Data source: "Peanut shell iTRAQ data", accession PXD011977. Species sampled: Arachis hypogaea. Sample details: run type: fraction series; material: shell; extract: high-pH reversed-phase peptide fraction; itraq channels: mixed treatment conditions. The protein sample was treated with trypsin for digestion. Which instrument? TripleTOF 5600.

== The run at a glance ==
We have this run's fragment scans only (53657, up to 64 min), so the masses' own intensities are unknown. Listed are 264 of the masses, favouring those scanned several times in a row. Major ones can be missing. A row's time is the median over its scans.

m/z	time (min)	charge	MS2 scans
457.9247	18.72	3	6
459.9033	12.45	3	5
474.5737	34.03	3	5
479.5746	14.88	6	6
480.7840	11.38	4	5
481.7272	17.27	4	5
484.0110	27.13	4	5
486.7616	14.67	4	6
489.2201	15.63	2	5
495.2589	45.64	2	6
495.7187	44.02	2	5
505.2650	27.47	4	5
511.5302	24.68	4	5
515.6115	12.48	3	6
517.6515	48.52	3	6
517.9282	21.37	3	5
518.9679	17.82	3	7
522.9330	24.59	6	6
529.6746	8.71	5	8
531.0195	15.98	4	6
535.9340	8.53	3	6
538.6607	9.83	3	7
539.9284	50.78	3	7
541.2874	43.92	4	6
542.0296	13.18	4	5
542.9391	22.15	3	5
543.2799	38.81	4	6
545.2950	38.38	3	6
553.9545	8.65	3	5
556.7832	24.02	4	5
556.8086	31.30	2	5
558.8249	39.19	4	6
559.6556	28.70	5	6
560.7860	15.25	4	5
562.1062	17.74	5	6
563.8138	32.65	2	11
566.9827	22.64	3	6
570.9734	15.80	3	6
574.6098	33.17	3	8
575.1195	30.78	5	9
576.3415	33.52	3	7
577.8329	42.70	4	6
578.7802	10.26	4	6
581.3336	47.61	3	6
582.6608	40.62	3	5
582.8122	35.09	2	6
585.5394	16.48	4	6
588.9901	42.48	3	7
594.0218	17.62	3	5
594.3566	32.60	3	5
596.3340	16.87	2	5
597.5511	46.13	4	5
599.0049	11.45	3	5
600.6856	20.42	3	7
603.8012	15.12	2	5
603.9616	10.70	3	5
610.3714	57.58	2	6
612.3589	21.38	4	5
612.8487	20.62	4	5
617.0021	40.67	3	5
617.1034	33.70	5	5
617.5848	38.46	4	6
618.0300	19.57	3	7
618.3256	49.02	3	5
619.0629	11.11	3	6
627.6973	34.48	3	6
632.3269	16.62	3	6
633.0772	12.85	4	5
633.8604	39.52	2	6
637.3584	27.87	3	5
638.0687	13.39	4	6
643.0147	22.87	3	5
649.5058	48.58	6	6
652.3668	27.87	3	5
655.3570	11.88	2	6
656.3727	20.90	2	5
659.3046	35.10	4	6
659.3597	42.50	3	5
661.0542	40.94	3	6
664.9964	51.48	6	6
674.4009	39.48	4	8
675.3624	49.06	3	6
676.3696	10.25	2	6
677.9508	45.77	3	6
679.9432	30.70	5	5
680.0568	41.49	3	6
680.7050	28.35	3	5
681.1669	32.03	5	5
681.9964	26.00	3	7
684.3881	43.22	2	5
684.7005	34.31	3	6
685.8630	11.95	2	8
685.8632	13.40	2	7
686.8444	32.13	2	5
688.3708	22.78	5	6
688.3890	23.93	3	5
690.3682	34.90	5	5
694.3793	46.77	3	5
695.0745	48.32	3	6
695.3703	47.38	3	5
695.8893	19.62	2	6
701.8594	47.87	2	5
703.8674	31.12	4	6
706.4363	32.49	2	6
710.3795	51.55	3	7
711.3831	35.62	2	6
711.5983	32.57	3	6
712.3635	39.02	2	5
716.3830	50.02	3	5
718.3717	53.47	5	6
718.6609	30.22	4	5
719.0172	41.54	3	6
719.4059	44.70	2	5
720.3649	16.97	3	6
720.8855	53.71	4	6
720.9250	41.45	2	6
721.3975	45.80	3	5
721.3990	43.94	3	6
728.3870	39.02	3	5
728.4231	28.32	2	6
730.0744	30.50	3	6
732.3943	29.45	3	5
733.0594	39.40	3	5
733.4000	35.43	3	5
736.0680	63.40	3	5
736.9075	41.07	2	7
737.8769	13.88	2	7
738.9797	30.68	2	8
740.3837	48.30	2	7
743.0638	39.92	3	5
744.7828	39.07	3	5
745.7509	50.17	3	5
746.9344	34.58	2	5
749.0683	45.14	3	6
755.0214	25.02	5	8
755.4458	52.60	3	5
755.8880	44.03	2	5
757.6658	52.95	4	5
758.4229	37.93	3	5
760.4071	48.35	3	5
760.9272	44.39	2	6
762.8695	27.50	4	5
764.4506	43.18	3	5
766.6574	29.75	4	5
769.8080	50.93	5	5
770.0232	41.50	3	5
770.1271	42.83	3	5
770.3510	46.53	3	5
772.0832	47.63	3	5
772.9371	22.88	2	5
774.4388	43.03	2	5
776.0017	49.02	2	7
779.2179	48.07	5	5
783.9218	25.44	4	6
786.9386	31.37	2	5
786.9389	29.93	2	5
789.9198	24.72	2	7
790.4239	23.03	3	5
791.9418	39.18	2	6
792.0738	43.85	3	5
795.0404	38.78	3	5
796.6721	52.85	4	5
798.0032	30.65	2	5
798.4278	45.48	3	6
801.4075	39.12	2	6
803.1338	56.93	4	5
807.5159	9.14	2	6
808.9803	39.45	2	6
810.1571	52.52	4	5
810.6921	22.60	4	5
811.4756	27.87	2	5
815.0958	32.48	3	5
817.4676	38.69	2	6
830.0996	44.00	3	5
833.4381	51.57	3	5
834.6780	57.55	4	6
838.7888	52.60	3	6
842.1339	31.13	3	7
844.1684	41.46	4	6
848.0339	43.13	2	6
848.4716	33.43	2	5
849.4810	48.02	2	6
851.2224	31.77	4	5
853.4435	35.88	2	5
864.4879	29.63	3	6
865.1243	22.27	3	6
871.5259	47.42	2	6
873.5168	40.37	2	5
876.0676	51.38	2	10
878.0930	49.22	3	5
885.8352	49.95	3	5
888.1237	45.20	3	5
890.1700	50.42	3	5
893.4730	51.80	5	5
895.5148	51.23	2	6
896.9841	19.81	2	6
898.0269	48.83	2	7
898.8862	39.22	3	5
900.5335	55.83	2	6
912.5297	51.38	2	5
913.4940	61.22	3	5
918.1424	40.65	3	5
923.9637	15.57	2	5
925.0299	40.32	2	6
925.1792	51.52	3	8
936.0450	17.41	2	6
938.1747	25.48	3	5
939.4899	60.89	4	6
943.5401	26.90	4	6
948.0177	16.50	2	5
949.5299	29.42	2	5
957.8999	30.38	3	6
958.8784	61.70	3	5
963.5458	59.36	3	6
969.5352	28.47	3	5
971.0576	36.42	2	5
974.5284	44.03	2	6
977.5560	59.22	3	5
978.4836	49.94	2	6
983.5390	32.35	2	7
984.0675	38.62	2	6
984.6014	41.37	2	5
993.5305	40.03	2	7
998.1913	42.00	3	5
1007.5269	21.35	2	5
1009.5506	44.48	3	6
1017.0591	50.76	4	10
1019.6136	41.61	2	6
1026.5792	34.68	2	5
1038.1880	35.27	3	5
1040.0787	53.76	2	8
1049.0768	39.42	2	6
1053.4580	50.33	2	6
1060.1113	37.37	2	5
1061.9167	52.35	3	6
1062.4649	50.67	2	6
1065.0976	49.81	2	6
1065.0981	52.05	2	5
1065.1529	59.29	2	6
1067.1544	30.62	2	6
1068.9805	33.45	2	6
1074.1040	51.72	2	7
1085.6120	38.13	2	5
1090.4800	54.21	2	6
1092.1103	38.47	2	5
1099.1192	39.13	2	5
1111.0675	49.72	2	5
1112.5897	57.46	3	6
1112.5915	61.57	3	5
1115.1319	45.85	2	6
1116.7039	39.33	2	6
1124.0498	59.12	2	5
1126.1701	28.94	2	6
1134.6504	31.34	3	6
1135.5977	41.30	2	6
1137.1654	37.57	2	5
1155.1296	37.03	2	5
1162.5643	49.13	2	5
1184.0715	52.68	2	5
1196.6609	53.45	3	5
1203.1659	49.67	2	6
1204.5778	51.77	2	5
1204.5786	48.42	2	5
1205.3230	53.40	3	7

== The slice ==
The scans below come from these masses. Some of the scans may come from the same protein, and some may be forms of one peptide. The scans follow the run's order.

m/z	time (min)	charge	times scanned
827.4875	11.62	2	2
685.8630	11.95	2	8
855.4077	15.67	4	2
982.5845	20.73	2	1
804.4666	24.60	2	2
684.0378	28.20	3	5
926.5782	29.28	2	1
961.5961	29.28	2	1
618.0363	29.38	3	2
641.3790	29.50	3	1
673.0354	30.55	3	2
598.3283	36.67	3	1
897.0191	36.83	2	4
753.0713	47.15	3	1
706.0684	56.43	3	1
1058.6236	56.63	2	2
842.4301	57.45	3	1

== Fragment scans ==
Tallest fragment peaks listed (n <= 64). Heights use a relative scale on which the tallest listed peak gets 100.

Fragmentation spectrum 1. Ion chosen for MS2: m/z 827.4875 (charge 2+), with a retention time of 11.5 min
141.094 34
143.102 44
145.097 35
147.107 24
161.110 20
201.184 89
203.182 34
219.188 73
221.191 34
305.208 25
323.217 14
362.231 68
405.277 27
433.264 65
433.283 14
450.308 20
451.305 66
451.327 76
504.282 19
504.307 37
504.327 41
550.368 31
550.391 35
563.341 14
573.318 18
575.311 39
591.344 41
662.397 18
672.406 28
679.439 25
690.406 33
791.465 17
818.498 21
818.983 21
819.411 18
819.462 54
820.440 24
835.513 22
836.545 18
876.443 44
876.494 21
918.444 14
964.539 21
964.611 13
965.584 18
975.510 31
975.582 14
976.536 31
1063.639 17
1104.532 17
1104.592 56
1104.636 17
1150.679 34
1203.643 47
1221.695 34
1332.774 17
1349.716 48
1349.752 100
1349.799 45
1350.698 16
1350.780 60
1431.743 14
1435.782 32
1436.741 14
Assigned peaks: b1 362.231; b2 433.264; b9 1104.592; b6 819.462; b10 1203.643; b4 591.344; b3 504.307; y2 550.391; y8 1150.679; y9 1221.695; b5 690.406; b5-H2O 672.406; a2 405.277; y3 679.439; y5 835.513; y5-NH3 818.498; p-NH3^2 818.983; y3-NH3 662.397; b4-H2O 573.318; y7 1063.639
Possible identities:
1) (+304.21)-GAASVEGVEVK(+304.21), 99%
Source protein: NAD(P)H dehydrogenase (quinone) (Ahy_B08g093021, A0A444Y536)

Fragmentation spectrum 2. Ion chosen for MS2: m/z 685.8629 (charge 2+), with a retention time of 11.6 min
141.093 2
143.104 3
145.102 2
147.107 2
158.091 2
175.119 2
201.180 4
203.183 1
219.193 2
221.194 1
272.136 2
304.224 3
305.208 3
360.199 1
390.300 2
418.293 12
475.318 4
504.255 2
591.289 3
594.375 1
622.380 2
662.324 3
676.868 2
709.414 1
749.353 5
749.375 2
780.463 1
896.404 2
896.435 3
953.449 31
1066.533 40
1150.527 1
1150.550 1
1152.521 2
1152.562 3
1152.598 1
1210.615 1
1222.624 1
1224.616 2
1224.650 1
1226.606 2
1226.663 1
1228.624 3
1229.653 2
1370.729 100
Assigned peaks: p 1370.729; y11 953.449; b1 418.293; y9 749.353; b2 475.318; y10 896.435; y7 591.289; y8 662.324; a1 390.300; y1-NH3 158.091; y6 504.255; y3-NH3 272.136; b3 622.380; p-H2O^2 676.868; y1 175.119; b4 709.414; b5 780.463; y4 360.199
Possible identities:
1) (+304.21)-LGFSASGSAGGR, 99%
Source protein: Legume lectin domain-containing protein (Ahy_A09g041436, A0A445BCS4)

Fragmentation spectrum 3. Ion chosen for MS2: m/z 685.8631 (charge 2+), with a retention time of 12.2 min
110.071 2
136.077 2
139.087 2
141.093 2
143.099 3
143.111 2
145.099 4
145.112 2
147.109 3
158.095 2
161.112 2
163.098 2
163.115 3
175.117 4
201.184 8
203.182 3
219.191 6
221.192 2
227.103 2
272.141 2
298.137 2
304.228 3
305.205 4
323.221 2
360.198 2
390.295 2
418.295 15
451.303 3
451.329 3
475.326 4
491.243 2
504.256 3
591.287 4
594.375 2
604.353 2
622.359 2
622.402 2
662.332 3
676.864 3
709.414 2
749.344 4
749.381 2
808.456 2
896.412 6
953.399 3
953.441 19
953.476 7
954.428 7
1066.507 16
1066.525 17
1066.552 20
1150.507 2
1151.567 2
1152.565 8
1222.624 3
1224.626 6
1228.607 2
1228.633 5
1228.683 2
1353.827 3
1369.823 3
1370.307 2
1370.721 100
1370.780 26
Same precursor as scan 2. Recurring here: scan 2's b4, y1, y4, y6, y7, y8, y9 and y11.
Assigned peaks: p 1370.721; y11 953.441; b1 418.295; y10 896.412; b2 475.326; y7 591.287; y9 749.344; y1 175.117; y8 662.332; p-H2O^2 676.864; y6 504.256; y4 360.198; y1-NH3 158.095; a1 390.295; b4 709.414
Possible identities:
1) (+304.21)-LGFSASGSAGGR, 99%
Source protein: Legume lectin domain-containing protein (Ahy_A09g041436, A0A445BCS4)

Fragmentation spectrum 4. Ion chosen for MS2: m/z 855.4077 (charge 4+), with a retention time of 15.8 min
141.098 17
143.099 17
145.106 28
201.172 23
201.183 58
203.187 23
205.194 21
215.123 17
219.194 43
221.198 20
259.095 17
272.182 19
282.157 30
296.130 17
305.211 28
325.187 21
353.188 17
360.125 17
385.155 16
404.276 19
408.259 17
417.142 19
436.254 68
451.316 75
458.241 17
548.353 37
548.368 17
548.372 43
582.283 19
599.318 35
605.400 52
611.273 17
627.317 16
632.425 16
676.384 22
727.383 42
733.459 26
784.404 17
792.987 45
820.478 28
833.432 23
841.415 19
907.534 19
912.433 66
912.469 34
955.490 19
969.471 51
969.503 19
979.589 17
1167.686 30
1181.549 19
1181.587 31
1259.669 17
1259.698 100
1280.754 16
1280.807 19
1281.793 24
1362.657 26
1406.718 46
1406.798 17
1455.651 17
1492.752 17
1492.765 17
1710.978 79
Assigned peaks: y11 1259.698; y1 451.316; b1 436.254; y3 605.400; b7 969.471; y2 548.372; b3 727.383; b2 599.318; b6 912.469; y6 820.478; tag ion 305.211; y5 733.459; b9 1181.549; GPDM(+15.99) internal 417.142; b5 841.415; a1 408.259; PDM(+15.99) internal 360.125; b4 784.404
Possible identities:
1) (+304.21)-MYQGGAGPDM(+15.99)GAGAMDDDVPPSASSGAGPK(+304.21), 45%
2) (+304.21)-MYQGGAGPDMGAGAM(+15.99)DDDVPPSASSGAGPK(+304.21), 45%
Localization is not certain.
Source protein: Heat shock cognate 70 kDa protein (Ahy_A04g017192, A0A445DA84)

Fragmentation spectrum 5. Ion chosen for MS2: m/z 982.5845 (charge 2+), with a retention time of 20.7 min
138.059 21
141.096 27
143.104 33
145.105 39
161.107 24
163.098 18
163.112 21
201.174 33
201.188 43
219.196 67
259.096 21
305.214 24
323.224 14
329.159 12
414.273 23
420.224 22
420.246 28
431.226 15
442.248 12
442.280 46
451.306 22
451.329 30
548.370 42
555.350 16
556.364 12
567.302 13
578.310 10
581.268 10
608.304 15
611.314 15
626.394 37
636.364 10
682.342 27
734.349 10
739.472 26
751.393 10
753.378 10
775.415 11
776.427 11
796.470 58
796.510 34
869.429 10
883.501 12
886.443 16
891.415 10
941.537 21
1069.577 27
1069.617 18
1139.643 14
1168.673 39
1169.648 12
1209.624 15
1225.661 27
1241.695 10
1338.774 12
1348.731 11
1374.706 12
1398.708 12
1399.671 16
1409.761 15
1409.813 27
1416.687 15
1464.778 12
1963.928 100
Assigned peaks: b1 442.280; b8 1168.673; b3 626.394; y10 1409.813; y8 1225.661; b7 1069.577; b4 739.472; tag ion 305.214; a1 414.273; b6 941.537; b2 555.350; y9 1338.774; b10-H2O 1348.731
Possible identities:
1) (+304.21)-HLALSDQVPTFK(+304.21), 99%
Source protein: Uncharacterized protein (Ahy_A05g023619, A0A445D4A2)

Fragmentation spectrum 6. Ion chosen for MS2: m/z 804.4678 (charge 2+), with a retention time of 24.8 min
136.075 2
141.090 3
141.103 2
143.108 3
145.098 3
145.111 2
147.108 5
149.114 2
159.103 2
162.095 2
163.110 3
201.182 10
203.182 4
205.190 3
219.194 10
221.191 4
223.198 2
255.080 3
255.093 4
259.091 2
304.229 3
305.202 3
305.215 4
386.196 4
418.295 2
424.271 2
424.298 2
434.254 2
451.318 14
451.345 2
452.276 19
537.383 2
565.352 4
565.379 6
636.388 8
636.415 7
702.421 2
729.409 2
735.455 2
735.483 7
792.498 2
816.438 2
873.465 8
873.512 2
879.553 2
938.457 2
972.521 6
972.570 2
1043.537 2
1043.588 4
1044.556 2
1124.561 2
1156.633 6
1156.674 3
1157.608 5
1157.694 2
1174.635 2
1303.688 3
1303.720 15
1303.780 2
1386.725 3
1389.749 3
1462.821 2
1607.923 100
Assigned peaks: p 1607.923; b1 452.276; y1 451.318; y5 873.465; b4 735.483; y8 1156.633; y6 972.521; b8 1157.608; y7 1043.588; tag ion 305.215; b5 792.498; y3 729.409; y4 816.438; immonium Y 136.075
Possible identities:
1) (+304.21)-FLAVGSYDK(+304.21), 99%
Source protein: Splicing factor 3B subunit (Ahy_A09g041801, A0A445BDU9)

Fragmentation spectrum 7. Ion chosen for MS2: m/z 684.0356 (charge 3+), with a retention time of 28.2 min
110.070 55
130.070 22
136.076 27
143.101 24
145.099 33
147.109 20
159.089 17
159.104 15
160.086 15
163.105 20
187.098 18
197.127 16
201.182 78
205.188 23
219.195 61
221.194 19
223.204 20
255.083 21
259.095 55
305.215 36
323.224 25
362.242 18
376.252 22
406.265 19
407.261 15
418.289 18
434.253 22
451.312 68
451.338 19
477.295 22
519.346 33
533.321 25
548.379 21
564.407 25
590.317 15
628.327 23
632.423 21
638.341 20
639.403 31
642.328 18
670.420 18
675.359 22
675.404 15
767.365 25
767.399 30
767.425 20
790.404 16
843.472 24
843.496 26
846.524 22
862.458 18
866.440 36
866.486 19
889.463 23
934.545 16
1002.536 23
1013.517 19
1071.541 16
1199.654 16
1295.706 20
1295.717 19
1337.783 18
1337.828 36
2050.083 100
Assigned peaks: p 2050.083; y1 451.312; immonium H 110.070; b5 866.440; y3 639.403; b4 767.399; y5 843.496; b3 638.341; b6 1013.517
Possible identities:
1) (+304.21)-GFEEVFGHGFSTK(+304.21), 99%
Source protein: Uncharacterized protein (Ahy_A10g046936, A0A445B100)

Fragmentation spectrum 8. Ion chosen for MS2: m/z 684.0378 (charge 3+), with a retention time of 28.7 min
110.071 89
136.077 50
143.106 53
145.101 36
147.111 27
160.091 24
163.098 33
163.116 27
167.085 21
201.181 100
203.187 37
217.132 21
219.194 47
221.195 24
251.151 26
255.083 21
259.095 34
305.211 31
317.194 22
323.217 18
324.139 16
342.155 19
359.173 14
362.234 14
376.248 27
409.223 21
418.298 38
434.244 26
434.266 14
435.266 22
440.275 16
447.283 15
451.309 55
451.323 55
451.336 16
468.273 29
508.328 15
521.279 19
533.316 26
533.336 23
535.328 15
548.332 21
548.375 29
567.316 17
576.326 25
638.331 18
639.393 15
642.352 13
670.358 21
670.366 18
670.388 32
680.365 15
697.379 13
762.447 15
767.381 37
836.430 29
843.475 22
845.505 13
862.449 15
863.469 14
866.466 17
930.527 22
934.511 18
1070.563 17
Same precursor as scan 7 and at about the same time. Recurring here: that scan's b4, y1 and y3.
Assigned peaks: immonium H 110.071; y1 451.323; b4 767.381; tag ion 305.211; y12-NH3^2 836.430; y5 843.475; b5 866.466; b7 1070.563; y3 639.393; b1 362.234; y9^2 642.352
Possible identities:
1) (+304.21)-GFEEVFGHGFSTK(+304.21), 99%
Source protein: Uncharacterized protein (Ahy_A10g046936, A0A445B100)

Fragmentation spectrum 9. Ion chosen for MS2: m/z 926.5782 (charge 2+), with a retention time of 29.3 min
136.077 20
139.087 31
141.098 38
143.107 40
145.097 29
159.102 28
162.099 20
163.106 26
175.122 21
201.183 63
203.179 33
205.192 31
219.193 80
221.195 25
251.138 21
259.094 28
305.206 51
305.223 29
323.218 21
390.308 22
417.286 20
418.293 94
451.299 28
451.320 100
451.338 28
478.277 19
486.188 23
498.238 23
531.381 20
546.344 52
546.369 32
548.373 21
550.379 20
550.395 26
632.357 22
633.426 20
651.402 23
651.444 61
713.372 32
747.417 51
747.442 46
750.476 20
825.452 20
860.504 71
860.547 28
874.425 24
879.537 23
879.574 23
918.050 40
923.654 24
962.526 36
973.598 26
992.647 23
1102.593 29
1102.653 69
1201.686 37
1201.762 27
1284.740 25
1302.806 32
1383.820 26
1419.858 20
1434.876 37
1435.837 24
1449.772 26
Assigned peaks: y1 451.320; b1 418.293; b5 860.504; b7 1102.653; y3 651.444; b2 546.344; b4 747.442; p-NH3^2 918.050; b8 1201.686; y8-H2O 1201.762; b6 973.598; b10-H2O 1383.820; b9-H2O 1284.740; y5 879.537; y6 992.647; a1 390.308; y2 550.379; y3-H2O 633.426
Possible identities:
1) (+304.21)-LQSNLLEVTVK(+304.21), 99%
Source protein: C2 domain-containing protein (Ahy_A03g015848, A0A445E1M6)

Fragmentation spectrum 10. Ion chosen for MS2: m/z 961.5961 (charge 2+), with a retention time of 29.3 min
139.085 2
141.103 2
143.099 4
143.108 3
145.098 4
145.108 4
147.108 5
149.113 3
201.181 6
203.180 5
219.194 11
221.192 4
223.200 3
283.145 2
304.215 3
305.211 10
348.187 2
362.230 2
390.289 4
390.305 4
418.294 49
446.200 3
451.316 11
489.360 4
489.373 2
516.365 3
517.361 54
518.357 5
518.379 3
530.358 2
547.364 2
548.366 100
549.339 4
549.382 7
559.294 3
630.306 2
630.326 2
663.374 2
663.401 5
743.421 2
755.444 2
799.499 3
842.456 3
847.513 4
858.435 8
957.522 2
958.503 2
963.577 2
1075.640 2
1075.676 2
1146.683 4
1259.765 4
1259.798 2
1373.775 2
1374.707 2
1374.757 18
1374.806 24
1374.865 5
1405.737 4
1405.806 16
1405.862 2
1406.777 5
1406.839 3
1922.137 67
Assigned peaks: y2 548.366; b2 517.361; b1 418.294; b10 1374.806; y10 1405.806; y1 451.316; tag ion 305.211; y3 663.401; a1 390.305; b8 1146.683; y5 847.513; b9 1259.765; PGQY internal 446.200; b5 799.499; a2 489.373; PGQYLA internal 630.326; y2-H2O 530.358; b7 1075.640
Possible identities:
1) (+304.21)-IVPGQYLAIDPK(+304.21), 99%
Source protein: Splicing factor 3B subunit (Ahy_A09g041801, A0A445BDU9)

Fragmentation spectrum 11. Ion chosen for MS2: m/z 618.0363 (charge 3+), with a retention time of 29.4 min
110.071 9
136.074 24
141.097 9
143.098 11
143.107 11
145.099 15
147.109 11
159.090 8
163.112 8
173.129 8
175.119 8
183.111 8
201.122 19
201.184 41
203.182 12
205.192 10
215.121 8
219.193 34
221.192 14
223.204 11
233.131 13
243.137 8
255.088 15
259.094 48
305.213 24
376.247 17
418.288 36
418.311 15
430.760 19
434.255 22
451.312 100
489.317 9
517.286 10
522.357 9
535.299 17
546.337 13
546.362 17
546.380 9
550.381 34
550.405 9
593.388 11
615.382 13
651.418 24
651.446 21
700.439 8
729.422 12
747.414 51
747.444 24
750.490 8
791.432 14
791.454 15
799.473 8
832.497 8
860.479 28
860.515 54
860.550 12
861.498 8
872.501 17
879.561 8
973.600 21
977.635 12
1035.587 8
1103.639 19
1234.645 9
Same neutral mass as scan 9, at another charge and at about the same time. Recurring here: that scan's b4, b5, b6, y1, y2 and y3.
Assigned peaks: y1 451.312; b5 860.515; y2 550.381; b4 747.444; tag ion 305.213; b6 973.600; y3 651.446; b2 546.362; b3-H2O 615.382; b4-H2O 729.422; y4 750.490; y5 879.561
Possible identities:
1) (+304.21)-LQSNLLEVTVK(+304.21), 99%
Source protein: C2 domain-containing protein (Ahy_A03g015848, A0A445E1M6)

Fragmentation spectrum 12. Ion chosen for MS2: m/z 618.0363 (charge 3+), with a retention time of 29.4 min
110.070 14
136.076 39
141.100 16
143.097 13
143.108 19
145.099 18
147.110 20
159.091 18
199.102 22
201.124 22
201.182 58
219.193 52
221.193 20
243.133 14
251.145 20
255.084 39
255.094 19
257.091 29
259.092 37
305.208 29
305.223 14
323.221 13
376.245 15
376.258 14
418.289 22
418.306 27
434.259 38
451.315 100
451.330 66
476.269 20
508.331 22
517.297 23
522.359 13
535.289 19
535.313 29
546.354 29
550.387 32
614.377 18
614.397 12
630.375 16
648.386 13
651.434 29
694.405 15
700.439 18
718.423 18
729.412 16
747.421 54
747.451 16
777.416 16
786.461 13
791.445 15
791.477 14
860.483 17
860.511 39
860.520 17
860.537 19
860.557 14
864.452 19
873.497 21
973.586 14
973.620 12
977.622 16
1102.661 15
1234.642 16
Same precursor as scan 11 and at about the same time. Shared peaks include scan 11's b2, b5, b6, y1, y2 and y3.
Assigned peaks: y1 451.315; b4 747.421; b5 860.511; y2 550.387; b2 546.354; y3 651.434; b1 418.289; b4-H2O 729.412; b7 1102.661; b6 973.586
Possible identities:
1) (+304.21)-LQSNLLEVTVK(+304.21), 99%
Source protein: C2 domain-containing protein (Ahy_A03g015848, A0A445E1M6)

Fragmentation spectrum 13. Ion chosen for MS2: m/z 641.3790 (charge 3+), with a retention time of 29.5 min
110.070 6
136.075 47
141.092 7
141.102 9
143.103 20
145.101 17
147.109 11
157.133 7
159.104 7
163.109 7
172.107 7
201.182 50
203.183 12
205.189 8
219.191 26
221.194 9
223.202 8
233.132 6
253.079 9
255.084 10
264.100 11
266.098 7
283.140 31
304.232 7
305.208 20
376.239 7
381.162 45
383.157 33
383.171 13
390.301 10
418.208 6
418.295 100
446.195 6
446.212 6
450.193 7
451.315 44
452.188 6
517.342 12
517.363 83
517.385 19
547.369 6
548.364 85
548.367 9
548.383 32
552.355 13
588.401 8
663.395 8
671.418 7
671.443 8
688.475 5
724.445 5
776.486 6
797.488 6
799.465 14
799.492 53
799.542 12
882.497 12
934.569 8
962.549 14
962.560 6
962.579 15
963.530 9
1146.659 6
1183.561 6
The same neutral mass as scan 10, in a different charge state and at about the same time. The peaks in common include scan 10's b1, b2, b5, y1, y2 and y3.
Assigned peaks: b1 418.295; b2 517.363; b5 799.492; immonium Y 136.075; y1 451.315; PGQ internal 283.140; a1 390.301; y2 548.367; y3 663.395; b4 671.443; y4 776.486; b6 962.560
Possible identities:
1) (+304.21)-IVPGQYLAIDPK(+304.21), 99%
Source protein: Splicing factor 3B subunit (Ahy_A09g041801, A0A445BDU9)

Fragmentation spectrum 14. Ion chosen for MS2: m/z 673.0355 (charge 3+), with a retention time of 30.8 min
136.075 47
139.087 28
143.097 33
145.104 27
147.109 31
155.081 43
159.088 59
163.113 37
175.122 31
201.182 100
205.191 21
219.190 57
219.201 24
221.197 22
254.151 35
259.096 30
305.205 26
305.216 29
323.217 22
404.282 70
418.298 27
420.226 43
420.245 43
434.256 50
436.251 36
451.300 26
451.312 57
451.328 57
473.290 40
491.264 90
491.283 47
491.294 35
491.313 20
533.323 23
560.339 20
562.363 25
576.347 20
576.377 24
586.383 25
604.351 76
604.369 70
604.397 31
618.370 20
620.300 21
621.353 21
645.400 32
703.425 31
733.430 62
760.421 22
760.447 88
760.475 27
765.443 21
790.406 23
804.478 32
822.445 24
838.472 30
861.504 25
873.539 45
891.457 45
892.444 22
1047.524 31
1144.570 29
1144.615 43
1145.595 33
Assigned peaks: b5 760.447; b3 604.369; b2 491.283; y8 891.457; b6 873.539; y11 1144.615; b1 420.245; PGV internal 254.151; b4 703.425; y10 1047.524; y1 175.122; tag ion 305.216; a3 576.377; y7 790.406; y5 620.300
Possible identities:
1) (+304.21)-DAIVGLPGVTGLSTEQR, 99%
Source protein: ABC transporter G family member (Ahy_B08g094432, A0A444Y907)

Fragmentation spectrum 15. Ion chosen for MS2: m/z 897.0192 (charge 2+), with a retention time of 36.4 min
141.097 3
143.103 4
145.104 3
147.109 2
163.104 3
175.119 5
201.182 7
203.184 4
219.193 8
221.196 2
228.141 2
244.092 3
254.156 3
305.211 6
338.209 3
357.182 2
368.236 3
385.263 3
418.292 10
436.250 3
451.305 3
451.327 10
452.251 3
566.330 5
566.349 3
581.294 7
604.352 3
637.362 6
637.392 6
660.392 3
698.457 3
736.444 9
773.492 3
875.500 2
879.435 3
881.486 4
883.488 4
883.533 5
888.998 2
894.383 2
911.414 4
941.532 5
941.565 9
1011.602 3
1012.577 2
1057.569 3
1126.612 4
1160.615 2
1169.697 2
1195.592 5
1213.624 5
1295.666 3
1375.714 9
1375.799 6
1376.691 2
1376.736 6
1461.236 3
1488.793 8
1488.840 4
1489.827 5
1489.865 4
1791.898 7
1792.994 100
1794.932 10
Assigned peaks: p 1792.994; b1 418.292; y12 1375.714; b11-NH3 1488.793; tag ion 305.211; y1 175.119; y8 941.532; y3 385.263; b9 1295.666; y3-NH3 368.236; b3 604.352; y6 698.457
Possible identities:
1) (+304.21)-LGETFNETVIPLR, 90%
Source protein: Splicing factor 3B subunit (Ahy_A09g041801, A0A445BDU9)

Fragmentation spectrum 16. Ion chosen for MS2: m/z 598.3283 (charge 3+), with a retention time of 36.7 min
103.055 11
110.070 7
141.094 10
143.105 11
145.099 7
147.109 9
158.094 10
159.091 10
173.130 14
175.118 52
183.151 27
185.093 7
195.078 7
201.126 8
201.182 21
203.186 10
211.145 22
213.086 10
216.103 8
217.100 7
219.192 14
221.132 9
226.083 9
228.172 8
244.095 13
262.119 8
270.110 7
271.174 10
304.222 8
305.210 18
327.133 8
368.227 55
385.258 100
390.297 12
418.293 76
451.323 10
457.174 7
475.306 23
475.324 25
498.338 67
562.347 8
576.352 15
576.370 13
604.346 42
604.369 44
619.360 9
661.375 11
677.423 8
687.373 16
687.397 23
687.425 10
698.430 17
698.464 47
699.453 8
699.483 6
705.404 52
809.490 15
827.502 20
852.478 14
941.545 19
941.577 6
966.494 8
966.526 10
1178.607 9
Same neutral mass as scan 15, at another charge and at about the same time. The peaks in common include that scan's b1, y1, y3, y6 and y8.
Assigned peaks: y3 385.258; b1 418.293; y4 498.338; y3-NH3 368.227; y1 175.118; b4 705.404; y6 698.464; b3 604.369; IP-CO internal 183.151; b2 475.324; b4-H2O 687.397; IP internal 211.145; y7 827.502; y8 941.545; y7-H2O 809.490; TV-CO internal 173.130; b5 852.478; a3 576.370; NE internal 244.095; a1 390.297; y1-NH3 158.094; y2-NH3 271.174; b6 966.526; NE-H2O internal 226.083; b8-H2O 1178.607; TV internal 201.126; FN internal 262.119
Possible identities:
1) (+304.21)-LGETFNETVIPLR, 99%
Source protein: Splicing factor 3B subunit (Ahy_A09g041801, A0A445BDU9)

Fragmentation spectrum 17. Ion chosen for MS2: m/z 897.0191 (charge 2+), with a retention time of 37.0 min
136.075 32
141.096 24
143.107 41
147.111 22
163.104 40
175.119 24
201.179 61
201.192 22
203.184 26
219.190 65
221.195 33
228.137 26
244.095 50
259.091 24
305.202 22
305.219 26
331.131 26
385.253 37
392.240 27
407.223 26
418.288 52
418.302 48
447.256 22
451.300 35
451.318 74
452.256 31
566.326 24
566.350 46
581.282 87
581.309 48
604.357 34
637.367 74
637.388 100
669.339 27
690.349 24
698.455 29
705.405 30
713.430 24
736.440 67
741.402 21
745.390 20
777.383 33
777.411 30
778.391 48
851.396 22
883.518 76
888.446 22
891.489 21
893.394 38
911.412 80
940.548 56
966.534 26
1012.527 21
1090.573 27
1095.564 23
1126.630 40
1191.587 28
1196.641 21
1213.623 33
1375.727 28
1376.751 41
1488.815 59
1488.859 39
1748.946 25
The same precursor as scan 15. Shared peaks include scan 15's b1, b3, y1, y3, y6 and y12.
Assigned peaks: b11-NH3 1488.815; b1 418.302; y3 385.253; b3 604.357; b4 705.405; y6 698.455; y12 1375.727; b6 966.534; y1 175.119; b7 1095.564
Possible identities:
1) (+304.21)-LGETFNETVIPLR, 90%
Source protein: Splicing factor 3B subunit (Ahy_A09g041801, A0A445BDU9)

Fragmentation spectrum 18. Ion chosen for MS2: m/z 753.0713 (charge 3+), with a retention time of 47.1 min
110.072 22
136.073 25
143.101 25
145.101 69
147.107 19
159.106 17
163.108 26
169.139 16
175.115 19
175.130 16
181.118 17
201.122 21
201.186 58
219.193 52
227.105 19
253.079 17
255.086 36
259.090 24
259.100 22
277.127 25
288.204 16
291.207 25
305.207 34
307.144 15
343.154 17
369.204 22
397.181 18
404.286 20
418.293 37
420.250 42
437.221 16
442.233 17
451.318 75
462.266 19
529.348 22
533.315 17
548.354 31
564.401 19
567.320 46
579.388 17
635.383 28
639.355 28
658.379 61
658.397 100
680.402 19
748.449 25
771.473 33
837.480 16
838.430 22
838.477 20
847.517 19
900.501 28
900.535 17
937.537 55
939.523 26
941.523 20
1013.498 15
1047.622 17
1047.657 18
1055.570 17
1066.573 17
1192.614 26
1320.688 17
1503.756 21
Assigned peaks: y6 658.397; b6 937.537; b1 418.293; y7 771.473; y8 900.501; b9-H2O 1192.614; b5 838.477; y4 462.266; b2 533.315; b7 1066.573; y12 1320.688; y2 288.204
Possible identities:
1) (+304.21)-LN(+0.98)GTFVEGSFELPVSSIR, 95%
Source protein: NAD(P)-binding domain-containing protein (Ahy_B03g061681, A0A444ZRI4)

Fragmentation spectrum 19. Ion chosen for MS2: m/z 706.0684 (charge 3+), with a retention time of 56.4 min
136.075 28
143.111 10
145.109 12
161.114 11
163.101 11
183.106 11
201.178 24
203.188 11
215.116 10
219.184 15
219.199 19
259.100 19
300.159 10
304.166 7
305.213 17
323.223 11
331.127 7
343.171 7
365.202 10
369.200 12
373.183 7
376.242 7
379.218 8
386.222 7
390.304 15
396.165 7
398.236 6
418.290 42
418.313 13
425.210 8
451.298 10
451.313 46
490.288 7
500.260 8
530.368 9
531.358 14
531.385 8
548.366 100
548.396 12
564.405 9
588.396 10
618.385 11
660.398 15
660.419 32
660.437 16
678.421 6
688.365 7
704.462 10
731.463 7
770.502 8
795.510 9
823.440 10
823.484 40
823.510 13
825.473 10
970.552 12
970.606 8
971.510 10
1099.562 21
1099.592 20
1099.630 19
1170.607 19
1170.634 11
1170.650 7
Assigned peaks: y2 548.366; y1 451.313; b1 418.290; b4 823.484; b3 660.419; immonium Y 136.075; b6 1099.592; tag ion 305.213; a1 390.304; b5 970.552; b7 1170.634; y4 704.462; b2 531.385
Possible identities:
1) (+304.21)-IIEYFEAIEGVPK(+304.21), 99%
Source protein: ABC transporter G family member (Ahy_B08g094432, A0A444Y907)

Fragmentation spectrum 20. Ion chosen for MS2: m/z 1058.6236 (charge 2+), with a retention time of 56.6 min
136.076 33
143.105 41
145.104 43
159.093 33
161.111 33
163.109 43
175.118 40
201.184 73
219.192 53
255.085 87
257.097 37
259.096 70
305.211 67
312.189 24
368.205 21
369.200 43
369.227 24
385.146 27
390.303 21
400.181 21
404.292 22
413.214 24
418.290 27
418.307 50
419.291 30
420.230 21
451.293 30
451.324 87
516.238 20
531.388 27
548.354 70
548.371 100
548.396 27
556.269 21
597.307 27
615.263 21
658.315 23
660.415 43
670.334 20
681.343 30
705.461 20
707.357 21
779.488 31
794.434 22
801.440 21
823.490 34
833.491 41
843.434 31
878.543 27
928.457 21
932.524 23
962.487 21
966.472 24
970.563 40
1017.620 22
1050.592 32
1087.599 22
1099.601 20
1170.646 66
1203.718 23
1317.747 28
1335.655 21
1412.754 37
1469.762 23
Same neutral mass as scan 19, in a different charge state and at about the same time. The peaks in common include scan 19's b2, b3, b4, b5, b6, b7, y1 and y2.
Assigned peaks: y2 548.371; y1 451.324; tag ion 305.211; b7 1170.646; b3 660.415; y5 833.491; b5 970.563; b9 1412.754; b4 823.490; immonium Y 136.076; b2 531.388; b1 418.290; b10 1469.762; y7 1017.620; a1 390.303; b6 1099.601
Possible identities:
1) (+304.21)-IIEYFEAIEGVPK(+304.21), 99%
Source protein: ABC transporter G family member (Ahy_B08g094432, A0A444Y907)

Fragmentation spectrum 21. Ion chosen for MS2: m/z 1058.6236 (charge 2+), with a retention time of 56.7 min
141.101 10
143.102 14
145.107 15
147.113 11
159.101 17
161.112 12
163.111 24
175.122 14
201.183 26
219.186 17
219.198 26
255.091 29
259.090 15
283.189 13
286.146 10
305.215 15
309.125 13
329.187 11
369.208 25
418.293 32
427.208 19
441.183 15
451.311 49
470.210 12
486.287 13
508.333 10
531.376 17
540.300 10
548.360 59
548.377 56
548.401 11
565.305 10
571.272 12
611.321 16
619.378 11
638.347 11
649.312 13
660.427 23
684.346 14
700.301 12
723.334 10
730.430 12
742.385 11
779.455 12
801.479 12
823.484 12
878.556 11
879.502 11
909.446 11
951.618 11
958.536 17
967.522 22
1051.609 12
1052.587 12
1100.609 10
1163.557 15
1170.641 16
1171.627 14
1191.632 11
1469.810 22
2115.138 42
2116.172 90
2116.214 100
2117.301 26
Same precursor as scan 20 and at about the same time. The peaks in common include that scan's b1, b2, b3, b4, b7 and y2.
Assigned peaks: p 2116.214; y2 548.377; y1 451.311; b1 418.293; b3 660.427; b10 1469.810; b2 531.376; b7 1170.641; tag ion 305.215; b4 823.484
Possible identities:
1) (+304.21)-IIEYFEAIEGVPK(+304.21), 99%
Source protein: ABC transporter G family member (Ahy_B08g094432, A0A444Y907)

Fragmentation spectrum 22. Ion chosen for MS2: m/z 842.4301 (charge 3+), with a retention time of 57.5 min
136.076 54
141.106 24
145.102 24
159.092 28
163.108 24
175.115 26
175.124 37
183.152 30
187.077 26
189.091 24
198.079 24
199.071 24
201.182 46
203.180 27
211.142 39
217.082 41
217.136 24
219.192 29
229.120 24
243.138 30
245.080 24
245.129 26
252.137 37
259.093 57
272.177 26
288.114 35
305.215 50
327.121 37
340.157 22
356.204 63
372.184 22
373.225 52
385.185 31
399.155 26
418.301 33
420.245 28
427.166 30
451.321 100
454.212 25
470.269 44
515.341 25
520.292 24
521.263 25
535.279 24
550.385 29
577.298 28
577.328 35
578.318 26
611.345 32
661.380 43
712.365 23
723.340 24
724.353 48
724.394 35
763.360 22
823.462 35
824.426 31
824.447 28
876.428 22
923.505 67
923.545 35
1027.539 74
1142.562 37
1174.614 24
Assigned peaks: y9 1027.539; y3 373.225; b2 217.082; y4-NH3^2 252.137; y10 1142.562; b3 288.114; y7 823.462; b6 611.345; y5 577.298; y1 175.115; y4 520.292; b2-H2O 199.071
Possible identities:
1) TDAPIITADELATADGFVFGFPTR, 90%
Source protein: NAD(P)H dehydrogenase (quinone) (Ahy_B08g093021, A0A444Y536)

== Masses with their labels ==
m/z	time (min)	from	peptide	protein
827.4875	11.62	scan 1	(+304.21)-GAASVEGVEVK(+304.21)	NAD(P)H dehydrogenase (quinone) (A0A444Y536)
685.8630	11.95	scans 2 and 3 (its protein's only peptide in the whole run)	(+304.21)-LGFSASGSAGGR	Legume lectin domain-containing protein (A0A445BCS4) (rests on one peptide)
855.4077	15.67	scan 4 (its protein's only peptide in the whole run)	(+304.21)-MYQGGAGPDM(+15.99)GAGAMDDDVPPSASSGAGPK(+304.21) (site uncertain)	Heat shock cognate 70 kDa protein (A0A445DA84) (rests on one peptide)
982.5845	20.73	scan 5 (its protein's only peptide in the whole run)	(+304.21)-HLALSDQVPTFK(+304.21)	Uncharacterized protein (A0A445D4A2) (rests on one peptide)
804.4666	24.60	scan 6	(+304.21)-FLAVGSYDK(+304.21)	Splicing factor 3B subunit (A0A445BDU9)
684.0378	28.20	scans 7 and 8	(+304.21)-GFEEVFGHGFSTK(+304.21)	Uncharacterized protein (A0A445B100)
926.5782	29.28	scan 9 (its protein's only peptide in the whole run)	(+304.21)-LQSNLLEVTVK(+304.21)	C2 domain-containing protein (A0A445E1M6) (rests on one peptide)
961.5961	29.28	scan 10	(+304.21)-IVPGQYLAIDPK(+304.21)	Splicing factor 3B subunit (A0A445BDU9)
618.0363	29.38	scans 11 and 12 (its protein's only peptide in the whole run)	(+304.21)-LQSNLLEVTVK(+304.21)	C2 domain-containing protein (A0A445E1M6) (rests on one peptide)
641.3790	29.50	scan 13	(+304.21)-IVPGQYLAIDPK(+304.21)	Splicing factor 3B subunit (A0A445BDU9)
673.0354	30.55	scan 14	(+304.21)-DAIVGLPGVTGLSTEQR	ABC transporter G family member (A0A444Y907)
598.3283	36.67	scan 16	(+304.21)-LGETFNETVIPLR	Splicing factor 3B subunit (A0A445BDU9)
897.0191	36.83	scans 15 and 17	(+304.21)-LGETFNETVIPLR	Splicing factor 3B subunit (A0A445BDU9)
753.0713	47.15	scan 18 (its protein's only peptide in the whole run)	(+304.21)-LN(+0.98)GTFVEGSFELPVSSIR	NAD(P)-binding domain-containing protein (A0A444ZRI4) (rests on one peptide)
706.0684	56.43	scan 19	(+304.21)-IIEYFEAIEGVPK(+304.21)	ABC transporter G family member (A0A444Y907)
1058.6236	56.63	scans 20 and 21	(+304.21)-IIEYFEAIEGVPK(+304.21)	ABC transporter G family member (A0A444Y907)
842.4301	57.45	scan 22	TDAPIITADELATADGFVFGFPTR	NAD(P)H dehydrogenase (quinone) (A0A444Y536)

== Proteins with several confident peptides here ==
- Scans 1 and 22: 2 peptides of NAD(P)H dehydrogenase (quinone) (Ahy_B08g093021, A0A444Y536). These scans cover residues 15-25 and 59-82 of its 206 residues.
- Scans 6, 10, 13, 15, 16 and 17: 3 peptides of Splicing factor 3B subunit (Ahy_A09g041801, A0A445BDU9). These scans cover residues 114-125, 601-609 and 765-777 of its 1214 residues.
- Scans 14, 19, 20 and 21: 2 peptides of ABC transporter G family member (Ahy_B08g094432, A0A444Y907). These scans cover residues 992-1008 and 1095-1107 of its 2328 residues.